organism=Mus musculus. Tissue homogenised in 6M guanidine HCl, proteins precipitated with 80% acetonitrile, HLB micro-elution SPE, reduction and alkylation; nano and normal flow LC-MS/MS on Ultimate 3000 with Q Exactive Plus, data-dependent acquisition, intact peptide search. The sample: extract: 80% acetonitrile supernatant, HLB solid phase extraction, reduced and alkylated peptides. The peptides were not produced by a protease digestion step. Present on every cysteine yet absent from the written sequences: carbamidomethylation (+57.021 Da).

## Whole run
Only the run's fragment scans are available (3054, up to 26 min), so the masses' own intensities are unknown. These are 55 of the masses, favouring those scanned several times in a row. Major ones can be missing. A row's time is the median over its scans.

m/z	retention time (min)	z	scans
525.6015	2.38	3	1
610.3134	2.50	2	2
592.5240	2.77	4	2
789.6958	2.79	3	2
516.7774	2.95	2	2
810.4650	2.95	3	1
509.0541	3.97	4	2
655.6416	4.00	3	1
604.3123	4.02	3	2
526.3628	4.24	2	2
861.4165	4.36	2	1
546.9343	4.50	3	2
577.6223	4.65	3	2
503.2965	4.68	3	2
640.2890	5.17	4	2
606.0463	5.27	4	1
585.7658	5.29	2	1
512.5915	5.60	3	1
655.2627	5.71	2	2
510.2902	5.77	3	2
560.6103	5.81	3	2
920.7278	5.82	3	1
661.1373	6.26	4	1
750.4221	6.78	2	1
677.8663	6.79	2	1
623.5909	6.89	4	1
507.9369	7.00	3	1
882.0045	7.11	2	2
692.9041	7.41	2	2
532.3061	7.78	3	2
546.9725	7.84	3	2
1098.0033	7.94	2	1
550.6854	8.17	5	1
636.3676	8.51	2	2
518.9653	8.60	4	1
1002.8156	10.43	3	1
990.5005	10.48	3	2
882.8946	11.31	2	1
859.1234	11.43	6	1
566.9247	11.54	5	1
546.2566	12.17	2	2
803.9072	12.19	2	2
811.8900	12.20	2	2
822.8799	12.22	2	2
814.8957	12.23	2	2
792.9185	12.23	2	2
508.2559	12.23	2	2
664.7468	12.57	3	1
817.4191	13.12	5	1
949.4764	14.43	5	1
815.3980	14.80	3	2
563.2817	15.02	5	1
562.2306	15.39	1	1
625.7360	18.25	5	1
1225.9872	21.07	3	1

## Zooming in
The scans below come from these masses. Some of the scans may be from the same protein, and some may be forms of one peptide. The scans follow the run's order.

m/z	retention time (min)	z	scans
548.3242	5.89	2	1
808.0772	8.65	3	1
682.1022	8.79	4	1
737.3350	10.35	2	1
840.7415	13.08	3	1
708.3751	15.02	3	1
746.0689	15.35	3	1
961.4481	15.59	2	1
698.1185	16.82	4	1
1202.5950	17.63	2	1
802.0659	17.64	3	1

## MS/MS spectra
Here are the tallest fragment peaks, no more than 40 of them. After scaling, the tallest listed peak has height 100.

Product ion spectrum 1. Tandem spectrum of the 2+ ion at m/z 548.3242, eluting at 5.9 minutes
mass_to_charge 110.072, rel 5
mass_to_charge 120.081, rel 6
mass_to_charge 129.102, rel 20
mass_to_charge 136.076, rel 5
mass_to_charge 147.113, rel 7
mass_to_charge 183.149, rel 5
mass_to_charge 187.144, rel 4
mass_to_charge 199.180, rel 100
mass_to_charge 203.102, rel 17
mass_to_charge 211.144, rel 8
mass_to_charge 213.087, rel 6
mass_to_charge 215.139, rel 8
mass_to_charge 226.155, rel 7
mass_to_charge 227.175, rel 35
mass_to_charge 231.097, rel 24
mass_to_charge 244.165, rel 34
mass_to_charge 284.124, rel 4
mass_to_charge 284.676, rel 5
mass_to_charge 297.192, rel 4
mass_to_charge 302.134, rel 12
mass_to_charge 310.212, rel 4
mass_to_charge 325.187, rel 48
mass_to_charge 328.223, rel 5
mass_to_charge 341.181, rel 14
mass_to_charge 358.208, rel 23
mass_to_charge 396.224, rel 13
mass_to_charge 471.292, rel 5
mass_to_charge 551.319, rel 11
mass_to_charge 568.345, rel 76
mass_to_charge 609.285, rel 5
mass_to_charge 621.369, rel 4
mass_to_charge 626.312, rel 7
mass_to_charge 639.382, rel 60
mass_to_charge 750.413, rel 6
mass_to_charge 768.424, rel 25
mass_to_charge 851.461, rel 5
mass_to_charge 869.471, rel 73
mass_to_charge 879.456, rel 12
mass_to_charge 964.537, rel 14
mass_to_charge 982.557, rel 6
Candidate sequences: {"LLTEAPLNPK": 0.99}
Protein: Actin, aortic smooth muscle (Acta2, P62737) (or a close relative)
Marked peaks: y1 147.113; y2 244.165; y3 358.208; y4 471.292; y5 568.345; y5(2+) 284.676; y6 639.382; y7 768.424; y8 869.471; y9 982.557; b2 227.175; b3 328.223; y1-H2O 129.102; y2-H2O 226.155; y3-NH3 341.181; y5-NH3 551.319; y7-H2O 750.413; y8-H2O 851.461; y9-H2O 964.537; b3-H2O 310.212; a2 199.180; int PL-CO 183.149; int LT-CO 187.144; int TE-CO 203.102; int PL 211.144; int TE-H2O 213.087; int LT 215.139; int TE 231.097; int TEA-H2O 284.124; int TEA 302.134; int PLN 325.187; int APLN 396.224

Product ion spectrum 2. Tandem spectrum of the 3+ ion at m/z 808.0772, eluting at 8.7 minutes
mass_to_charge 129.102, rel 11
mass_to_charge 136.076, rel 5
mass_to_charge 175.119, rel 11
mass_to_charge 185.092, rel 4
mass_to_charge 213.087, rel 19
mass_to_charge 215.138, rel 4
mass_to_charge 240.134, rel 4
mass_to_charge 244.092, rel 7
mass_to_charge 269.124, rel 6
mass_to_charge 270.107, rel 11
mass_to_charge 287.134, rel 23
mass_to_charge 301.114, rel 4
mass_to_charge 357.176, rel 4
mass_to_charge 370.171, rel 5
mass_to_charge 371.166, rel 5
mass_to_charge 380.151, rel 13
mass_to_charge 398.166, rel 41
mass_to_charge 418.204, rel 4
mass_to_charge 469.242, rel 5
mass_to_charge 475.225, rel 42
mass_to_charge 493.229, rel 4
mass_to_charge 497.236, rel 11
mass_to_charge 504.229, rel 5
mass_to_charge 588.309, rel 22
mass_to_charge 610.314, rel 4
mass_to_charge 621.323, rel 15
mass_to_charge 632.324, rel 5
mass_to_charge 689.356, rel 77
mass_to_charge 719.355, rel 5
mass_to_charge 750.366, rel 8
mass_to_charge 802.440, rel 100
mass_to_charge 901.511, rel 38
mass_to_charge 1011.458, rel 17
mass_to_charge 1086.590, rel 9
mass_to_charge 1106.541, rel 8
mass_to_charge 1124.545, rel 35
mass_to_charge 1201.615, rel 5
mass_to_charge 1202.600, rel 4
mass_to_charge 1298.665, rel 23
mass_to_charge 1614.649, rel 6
Candidate sequences: {"SSSLEKSYELPDGQVITIGNER": 0.99}
Protein: Actin, aortic smooth muscle (Acta2, P62737) (or a close relative)
Marked peaks: y1 175.119; y3 418.204; y4 475.225; y5 588.309; y6 689.356; y7 802.440; y8 901.511; y10 1086.590; y11 1201.615; y12 1298.665; b5 504.229; b6 632.324; b7 719.355; b9 1011.458; b10 1124.545; y2-NH3 287.134; b3-H2O 244.092; b4-H2O 357.176; b10-H2O 1106.541; int PD-CO 185.092; int PD 213.087; int IT 215.138; int PDG 270.107; int DGQ 301.114; int PDGQ 398.166; int SYEL 493.229; int PDGQV 497.236; int PDGQVI 610.314; immonium Y 136.076

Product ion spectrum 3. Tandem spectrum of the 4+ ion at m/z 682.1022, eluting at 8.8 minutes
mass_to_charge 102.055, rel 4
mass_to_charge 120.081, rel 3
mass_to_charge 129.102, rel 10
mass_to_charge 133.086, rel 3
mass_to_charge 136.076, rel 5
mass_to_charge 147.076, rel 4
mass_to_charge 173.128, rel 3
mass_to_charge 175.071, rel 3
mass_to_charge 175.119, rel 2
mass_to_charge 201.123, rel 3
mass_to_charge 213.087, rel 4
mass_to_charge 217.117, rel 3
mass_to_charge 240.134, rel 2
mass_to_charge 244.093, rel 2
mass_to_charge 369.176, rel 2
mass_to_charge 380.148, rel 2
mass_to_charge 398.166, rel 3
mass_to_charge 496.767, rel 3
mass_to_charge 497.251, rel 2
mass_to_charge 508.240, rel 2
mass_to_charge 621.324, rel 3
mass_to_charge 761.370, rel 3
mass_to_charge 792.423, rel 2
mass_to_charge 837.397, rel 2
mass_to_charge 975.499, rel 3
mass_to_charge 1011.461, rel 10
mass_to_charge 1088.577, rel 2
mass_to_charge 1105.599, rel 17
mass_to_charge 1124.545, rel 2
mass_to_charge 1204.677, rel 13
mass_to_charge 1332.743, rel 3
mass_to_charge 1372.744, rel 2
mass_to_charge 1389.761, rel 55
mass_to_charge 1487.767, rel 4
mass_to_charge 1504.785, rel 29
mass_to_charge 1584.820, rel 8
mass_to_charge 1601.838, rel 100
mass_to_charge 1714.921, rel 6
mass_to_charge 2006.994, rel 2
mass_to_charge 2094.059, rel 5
Against scan 2, this peptide measures about 303.17 Da heavier. Shared peaks include scan 2's b9, b10 and y1. Moved by the same mass: scan 2's y8 to 1204.677 (y10 here), y10 to 1389.761 (y12 here), y11 to 1504.785 (y13 here), y12 to 1601.838 (y14 here).
Candidate sequences: {"SSSLEKSYELPDGQVITIGNERFR": 0.99}
Protein: Actin, aortic smooth muscle (Acta2, P62737) (or a close relative)
Marked peaks: y1 175.119; y8(2+) 496.767; y10 1204.677; y11 1332.743; y12 1389.761; y13 1504.785; y14 1601.838; y15 1714.921; y18 2094.059; b2 175.071; b9 1011.461; b10 1124.545; y8-NH3 975.499; y9-NH3 1088.577; y13-NH3 1487.767; y14-NH3 1584.820; y14-H2O(2+) 792.423; b3-H2O 244.093; a2 147.076; int SL-CO 173.128; int SL 201.123; int PD 213.087; int SYE 380.148; int PDGQ 398.166; int EKSY 508.240; immonium E 102.055; immonium F 120.081; immonium Y 136.076

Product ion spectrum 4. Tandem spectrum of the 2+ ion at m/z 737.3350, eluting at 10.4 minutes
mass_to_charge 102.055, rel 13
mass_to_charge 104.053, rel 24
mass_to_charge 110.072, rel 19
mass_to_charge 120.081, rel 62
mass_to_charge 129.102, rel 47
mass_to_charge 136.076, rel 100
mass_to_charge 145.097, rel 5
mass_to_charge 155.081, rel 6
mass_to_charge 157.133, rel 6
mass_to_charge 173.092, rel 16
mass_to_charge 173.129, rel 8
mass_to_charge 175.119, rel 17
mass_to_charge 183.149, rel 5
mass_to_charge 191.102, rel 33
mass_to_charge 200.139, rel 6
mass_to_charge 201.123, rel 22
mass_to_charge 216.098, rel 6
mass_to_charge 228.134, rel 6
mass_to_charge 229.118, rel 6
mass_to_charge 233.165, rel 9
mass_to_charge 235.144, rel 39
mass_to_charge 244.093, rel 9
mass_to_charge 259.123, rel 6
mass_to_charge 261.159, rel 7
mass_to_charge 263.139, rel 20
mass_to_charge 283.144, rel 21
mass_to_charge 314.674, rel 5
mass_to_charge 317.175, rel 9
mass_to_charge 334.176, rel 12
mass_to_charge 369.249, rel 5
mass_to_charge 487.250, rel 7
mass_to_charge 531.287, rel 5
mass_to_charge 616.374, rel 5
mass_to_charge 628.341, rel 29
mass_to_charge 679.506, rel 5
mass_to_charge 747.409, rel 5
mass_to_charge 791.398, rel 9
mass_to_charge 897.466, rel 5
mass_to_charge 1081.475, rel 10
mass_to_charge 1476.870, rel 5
Candidate sequences: {"YVALDFENEMATA": 0.90}
Protein: Actin, aortic smooth muscle (Acta2, P62737) (or a close relative)
Marked peaks: y2 191.102; b2 263.139; b3 334.176; b9 1081.475; y2-H2O 173.092; a2 235.144; int LD-CO 201.123; int EN-CO 216.098; int LD 229.118; int EN 244.093; immonium E 102.055; immonium M 104.053; immonium F 120.081; immonium Y 136.076

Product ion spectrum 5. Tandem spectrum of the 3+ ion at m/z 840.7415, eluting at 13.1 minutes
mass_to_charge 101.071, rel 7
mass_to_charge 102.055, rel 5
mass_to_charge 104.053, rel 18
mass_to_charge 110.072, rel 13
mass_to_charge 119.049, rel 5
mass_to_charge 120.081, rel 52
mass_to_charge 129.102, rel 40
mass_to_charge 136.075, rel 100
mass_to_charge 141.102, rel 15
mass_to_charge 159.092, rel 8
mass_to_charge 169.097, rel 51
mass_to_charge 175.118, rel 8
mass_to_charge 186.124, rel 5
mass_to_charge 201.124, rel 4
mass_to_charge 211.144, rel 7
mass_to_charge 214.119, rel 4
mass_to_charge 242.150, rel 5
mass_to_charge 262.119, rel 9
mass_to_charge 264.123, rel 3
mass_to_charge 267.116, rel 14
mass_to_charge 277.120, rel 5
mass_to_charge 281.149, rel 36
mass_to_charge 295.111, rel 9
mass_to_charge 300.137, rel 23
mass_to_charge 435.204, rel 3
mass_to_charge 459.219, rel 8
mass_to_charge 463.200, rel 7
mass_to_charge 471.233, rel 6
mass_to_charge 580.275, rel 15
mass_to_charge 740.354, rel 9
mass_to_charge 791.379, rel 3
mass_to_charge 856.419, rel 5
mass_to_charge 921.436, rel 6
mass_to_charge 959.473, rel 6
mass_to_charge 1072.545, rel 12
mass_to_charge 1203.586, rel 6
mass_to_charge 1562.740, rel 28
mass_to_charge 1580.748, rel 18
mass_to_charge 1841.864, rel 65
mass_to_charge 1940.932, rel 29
Candidate sequences: {"ANREKMTQIMFETFNVPAMYV": 0.90}
Protein: Actin, aortic smooth muscle (Acta2, P62737) (or a close relative)
Marked peaks: y2 281.149; y5 580.275; b4 471.233; b8 959.473; b9 1072.545; b10 1203.586; b12(2+) 740.354; b13 1580.748; b15 1841.864; b15(2+) 921.436; b16 1940.932; b13-H2O 1562.740; int PA-CO 141.102; int PA 169.097; int NV-CO 186.124; int NV 214.119; int QI 242.150; int FN 262.119; int MY-CO 267.116; int FE 277.120; int MY 295.111; int PAM 300.137; int PAMY 463.200; immonium Q 101.071; immonium E 102.055; immonium M 104.053; immonium F 120.081; immonium Y 136.075

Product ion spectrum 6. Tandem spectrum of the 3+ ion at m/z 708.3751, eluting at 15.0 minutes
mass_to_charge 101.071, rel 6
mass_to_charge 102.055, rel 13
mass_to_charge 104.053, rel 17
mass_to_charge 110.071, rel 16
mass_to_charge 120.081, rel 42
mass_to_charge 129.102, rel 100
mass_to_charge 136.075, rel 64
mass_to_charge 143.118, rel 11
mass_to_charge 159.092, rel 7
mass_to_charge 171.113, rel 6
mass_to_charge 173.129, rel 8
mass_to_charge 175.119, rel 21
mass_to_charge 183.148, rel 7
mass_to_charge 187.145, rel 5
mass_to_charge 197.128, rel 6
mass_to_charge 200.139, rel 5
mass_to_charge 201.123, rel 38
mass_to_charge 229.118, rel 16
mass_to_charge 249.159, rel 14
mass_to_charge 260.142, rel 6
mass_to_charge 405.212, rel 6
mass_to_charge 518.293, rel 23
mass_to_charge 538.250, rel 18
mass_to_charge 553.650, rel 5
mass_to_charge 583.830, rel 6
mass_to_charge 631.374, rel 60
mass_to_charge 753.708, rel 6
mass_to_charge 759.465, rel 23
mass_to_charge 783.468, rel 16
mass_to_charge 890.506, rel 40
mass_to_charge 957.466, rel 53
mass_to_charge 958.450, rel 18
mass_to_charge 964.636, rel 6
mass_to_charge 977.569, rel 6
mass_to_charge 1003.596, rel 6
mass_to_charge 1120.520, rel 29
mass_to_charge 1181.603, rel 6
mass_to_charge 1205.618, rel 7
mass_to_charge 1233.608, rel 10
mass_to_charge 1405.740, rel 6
Candidate sequences: {"DLAGRDLTDYLMKILTER": 0.90}
Protein: Actin, aortic smooth muscle (Acta2, P62737) (or a close relative)
Marked peaks: y1 175.119; y3 405.212; y4 518.293; y5 631.374; y6 759.465; y7 890.506; y8 1003.596; y9(2+) 583.830; b2 229.118; b9 957.466; b10 1120.520; b11 1233.608; a2 201.123; a11 1205.618; int MK 260.142; immonium E 102.055; immonium M 104.053; immonium Y 136.075

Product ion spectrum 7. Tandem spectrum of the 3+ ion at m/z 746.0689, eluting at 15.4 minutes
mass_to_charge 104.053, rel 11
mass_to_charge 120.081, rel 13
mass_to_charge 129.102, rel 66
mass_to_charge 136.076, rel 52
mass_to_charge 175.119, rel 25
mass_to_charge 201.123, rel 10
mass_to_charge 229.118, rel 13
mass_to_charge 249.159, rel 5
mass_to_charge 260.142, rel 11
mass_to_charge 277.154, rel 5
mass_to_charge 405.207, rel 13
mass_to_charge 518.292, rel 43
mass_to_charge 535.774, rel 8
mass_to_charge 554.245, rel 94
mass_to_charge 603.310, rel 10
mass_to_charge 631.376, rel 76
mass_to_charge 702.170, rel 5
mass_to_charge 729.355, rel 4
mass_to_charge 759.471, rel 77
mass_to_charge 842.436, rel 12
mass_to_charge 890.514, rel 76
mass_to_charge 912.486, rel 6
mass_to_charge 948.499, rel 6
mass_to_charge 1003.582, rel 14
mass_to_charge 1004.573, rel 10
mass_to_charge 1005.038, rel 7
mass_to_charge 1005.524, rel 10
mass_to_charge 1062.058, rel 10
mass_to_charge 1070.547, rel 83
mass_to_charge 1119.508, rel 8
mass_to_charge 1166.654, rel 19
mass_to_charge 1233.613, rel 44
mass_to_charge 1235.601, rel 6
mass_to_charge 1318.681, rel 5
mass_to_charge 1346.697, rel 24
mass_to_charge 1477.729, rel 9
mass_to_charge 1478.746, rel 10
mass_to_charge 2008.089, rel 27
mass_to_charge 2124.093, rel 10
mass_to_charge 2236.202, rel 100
Compared with scan 6, the neutral mass is about 113.08 Da heavier. Shared peaks include that scan's y1, y3, y4, y5, y6 and y7. Shifted by that mass: scan 6's b9 to 1070.547 (b10 here), b10 to 1233.613 (b11 here), b11 to 1346.697 (b12 here).
Candidate sequences: {"LDLAGRDLTDYLMKILTER": 0.90}
Protein: Actin, aortic smooth muscle (Acta2, P62737) (or a close relative)
Marked peaks: y1 175.119; y3 405.207; y4 518.292; y5 631.376; y6 759.471; y7 890.514; y9 1166.654; y15(2+) 912.486; y17 2008.089; y18(2+) 1062.058; b2 229.118; b10 1070.547; b10(2+) 535.774; b11 1233.613; b12 1346.697; b13 1477.729; a2 201.123; precursor 2236.202; int YL-CO 249.159; int MK 260.142; int YL 277.154; immonium M 104.053; immonium Y 136.076

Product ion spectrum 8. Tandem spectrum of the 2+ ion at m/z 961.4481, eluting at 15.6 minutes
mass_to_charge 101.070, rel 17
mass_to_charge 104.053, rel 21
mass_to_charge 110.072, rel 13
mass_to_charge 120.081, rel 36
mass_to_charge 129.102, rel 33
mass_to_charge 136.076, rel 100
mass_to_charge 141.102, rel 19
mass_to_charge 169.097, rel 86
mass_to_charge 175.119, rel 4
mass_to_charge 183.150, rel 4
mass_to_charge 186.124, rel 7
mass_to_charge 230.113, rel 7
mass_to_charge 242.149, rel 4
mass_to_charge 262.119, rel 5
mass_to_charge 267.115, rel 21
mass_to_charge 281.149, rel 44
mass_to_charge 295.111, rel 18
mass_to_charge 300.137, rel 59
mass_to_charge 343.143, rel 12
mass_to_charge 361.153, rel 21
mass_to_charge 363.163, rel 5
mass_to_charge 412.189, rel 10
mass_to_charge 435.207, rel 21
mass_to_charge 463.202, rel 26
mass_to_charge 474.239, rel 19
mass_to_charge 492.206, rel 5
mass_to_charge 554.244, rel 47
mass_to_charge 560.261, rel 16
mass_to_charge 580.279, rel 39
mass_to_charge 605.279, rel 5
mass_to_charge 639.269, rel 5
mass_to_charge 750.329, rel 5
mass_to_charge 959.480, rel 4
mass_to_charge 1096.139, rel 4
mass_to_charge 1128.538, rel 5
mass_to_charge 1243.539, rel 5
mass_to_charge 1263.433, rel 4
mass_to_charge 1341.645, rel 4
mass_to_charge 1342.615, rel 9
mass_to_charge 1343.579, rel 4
Against scan 5, this peptide measures about 598.32 Da lighter. Shared peaks include scan 5's y2 and y5. Moved by the same mass: that scan's b8 to 361.153 (b3 here), b10 to 605.279 (b5 here), b15 to 1243.539 (b10 here), b16 to 1342.615 (b11 here).
Candidate sequences: {"MTQIMFETFNVPAMYV": 0.90}
Protein: Actin, aortic smooth muscle (Acta2, P62737) (or a close relative)
Marked peaks: y2 281.149; y3 412.189; y5 580.279; b3 361.153; b4 474.239; b5 605.279; b10 1243.539; b11 1342.615; b3-H2O 343.143; int PA-CO 141.102; int PA 169.097; int TQ 230.113; int QI 242.149; int FN 262.119; int MY-CO 267.115; int MY 295.111; int PAM 300.137; int TFN 363.163; int PAMY 463.202; int ETFN 492.206; immonium Q 101.070; immonium M 104.053; immonium F 120.081; immonium Y 136.076

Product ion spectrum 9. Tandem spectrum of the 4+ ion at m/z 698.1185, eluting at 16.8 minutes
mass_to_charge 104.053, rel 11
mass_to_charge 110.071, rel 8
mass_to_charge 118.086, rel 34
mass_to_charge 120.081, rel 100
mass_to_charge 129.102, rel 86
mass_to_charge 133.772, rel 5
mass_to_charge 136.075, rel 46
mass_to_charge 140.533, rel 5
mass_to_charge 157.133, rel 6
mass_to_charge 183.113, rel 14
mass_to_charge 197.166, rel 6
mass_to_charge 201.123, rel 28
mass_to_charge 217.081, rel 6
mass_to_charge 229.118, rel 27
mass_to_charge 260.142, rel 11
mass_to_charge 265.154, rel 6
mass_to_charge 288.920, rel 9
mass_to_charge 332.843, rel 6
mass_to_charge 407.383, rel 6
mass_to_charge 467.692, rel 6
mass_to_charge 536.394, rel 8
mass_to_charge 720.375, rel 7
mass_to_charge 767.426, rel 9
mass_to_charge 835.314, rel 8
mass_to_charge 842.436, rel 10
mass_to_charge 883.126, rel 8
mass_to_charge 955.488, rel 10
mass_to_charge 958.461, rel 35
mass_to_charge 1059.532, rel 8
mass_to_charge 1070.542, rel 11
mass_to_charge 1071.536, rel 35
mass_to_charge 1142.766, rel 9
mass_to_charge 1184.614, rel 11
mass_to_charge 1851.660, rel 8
Compared with scan 7, this peptide measures about 553.26 Da heavier. Recurring here: that scan's b2 and b10. Shifted by that mass: that scan's y3 to 958.461 (y8 here), y4 to 1071.536 (y9 here), y5 to 1184.614 (y10 here).
Candidate sequences: {"LDLAGRDLTDYLMKILTERGYSFV": 0.90}
Protein: Actin, aortic smooth muscle (Acta2, P62737) (or a close relative)
Marked peaks: y1 118.086; y2 265.154; y8 958.461; y9 1071.536; y10 1184.614; b2 229.118; b10 1070.542; b22(3+) 842.436; a2 201.123; int TD 217.081; int MK 260.142; immonium M 104.053; immonium F 120.081; immonium Y 136.075

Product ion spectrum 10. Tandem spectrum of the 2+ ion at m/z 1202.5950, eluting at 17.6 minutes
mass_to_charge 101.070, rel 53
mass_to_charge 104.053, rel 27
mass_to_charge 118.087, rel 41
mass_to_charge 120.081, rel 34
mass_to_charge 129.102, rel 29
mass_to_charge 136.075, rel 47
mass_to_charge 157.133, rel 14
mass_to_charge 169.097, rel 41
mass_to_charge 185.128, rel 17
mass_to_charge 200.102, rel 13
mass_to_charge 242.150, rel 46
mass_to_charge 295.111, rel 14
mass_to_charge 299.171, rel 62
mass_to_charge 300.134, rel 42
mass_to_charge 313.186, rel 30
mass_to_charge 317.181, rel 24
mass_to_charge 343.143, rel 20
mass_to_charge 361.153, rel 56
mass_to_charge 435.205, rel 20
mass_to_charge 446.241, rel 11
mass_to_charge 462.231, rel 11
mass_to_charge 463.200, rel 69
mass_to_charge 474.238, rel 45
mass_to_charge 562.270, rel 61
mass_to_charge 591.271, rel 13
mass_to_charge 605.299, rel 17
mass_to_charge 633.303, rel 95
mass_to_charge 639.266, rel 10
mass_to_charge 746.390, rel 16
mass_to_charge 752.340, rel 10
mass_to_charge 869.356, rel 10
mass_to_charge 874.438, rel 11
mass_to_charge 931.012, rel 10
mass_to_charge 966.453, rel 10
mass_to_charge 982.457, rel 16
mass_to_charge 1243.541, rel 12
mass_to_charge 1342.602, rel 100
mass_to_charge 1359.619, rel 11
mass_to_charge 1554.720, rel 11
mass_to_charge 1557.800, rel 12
Relative to scan 8, this peptide measures about 482.29 Da heavier. Shared peaks include scan 8's b3, b4, b10 and b11.
Candidate sequences: {"MTQIMFETFNVPAMYVAIQAV": 0.90}
Protein: Actin, aortic smooth muscle (Acta2, P62737) (or a close relative)
Marked peaks: y1 118.087; y3 317.181; b3 361.153; b4 474.238; b6 752.340; b8 982.457; b10 1243.541; b11 1342.602; y3-H2O 299.171; b3-H2O 343.143; a4 446.241; int AIQ 313.186; int TFNV 462.231; int PAMY 463.200; int PAMYV 562.270; int PAMYVA 633.303; immonium Q 101.070; immonium M 104.053; immonium F 120.081; immonium Y 136.075

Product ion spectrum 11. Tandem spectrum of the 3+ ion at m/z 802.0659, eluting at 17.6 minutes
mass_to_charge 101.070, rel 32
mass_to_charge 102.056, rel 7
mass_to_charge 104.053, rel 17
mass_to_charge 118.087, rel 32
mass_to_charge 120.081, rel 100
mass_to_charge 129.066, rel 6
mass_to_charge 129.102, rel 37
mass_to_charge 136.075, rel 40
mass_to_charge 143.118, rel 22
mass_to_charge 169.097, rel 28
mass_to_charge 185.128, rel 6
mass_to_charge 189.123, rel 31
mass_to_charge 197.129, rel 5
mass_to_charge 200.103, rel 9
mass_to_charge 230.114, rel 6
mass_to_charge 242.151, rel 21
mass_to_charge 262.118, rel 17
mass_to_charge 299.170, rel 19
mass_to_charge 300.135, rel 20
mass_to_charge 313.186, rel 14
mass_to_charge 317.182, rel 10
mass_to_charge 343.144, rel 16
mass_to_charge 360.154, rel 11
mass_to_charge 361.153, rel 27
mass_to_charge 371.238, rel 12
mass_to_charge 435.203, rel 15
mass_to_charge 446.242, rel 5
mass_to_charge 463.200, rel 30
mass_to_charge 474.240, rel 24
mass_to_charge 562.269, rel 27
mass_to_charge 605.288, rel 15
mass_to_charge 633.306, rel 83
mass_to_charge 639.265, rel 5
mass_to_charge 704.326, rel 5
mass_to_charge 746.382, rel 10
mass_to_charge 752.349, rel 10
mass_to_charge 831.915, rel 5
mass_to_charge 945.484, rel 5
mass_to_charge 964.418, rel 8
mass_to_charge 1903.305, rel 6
The same neutral mass as scan 10, at another charge and at about the same time. The peaks in common include scan 10's b3, b4, b6, y1 and y3.
Candidate sequences: {"MTQIMFETFNVPAMYVAIQAV": 0.90}
Protein: Actin, aortic smooth muscle (Acta2, P62737) (or a close relative)
Marked peaks: y1 118.087; y2 189.123; y3 317.182; b3 361.153; b4 474.240; b5 605.288; b6 752.349; y3-H2O 299.170; b3-H2O 343.144; b8-H2O 964.418; a4 446.242; int PA 169.097; int AI 185.128; int VP 197.129; int QA 200.103; int TQ 230.114; int QI 242.151; int FN 262.118; int AIQ 313.186; int PAMY 463.200; int PAMYV 562.269; int PAMYVA 633.306; immonium Q 101.070; immonium E 102.056; immonium M 104.053; immonium F 120.081; immonium Y 136.075

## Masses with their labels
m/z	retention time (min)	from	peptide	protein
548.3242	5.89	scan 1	LLTEAPLNPK	Acta2 (or a close relative)
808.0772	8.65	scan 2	SSSLEKSYELPDGQVITIGNER	Acta2 (or a close relative)
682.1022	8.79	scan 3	SSSLEKSYELPDGQVITIGNERFR	Acta2 (or a close relative)
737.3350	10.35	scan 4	YVALDFENEMATA	Acta2 (or a close relative)
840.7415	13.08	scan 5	ANREKMTQIMFETFNVPAMYV	Acta2 (or a close relative)
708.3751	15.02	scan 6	DLAGRDLTDYLMKILTER	Acta2 (or a close relative)
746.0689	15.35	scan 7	LDLAGRDLTDYLMKILTER	Acta2 (or a close relative)
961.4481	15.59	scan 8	MTQIMFETFNVPAMYV	Acta2 (or a close relative)
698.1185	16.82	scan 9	LDLAGRDLTDYLMKILTERGYSFV	Acta2 (or a close relative)
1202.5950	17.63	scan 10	MTQIMFETFNVPAMYVAIQAV	Acta2 (or a close relative)
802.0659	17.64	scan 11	MTQIMFETFNVPAMYVAIQAV	Acta2 (or a close relative)

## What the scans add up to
- Scans 1, 2, 3, 4, 5, 6, 7, 8, 9, 10 and 11: 10 peptides of Actin, aortic smooth muscle (Acta2, P62737). These scans cover residues 106-141, 180-203, 220-232 and 235-258 of its 377 residues. Each could also come from a close relative.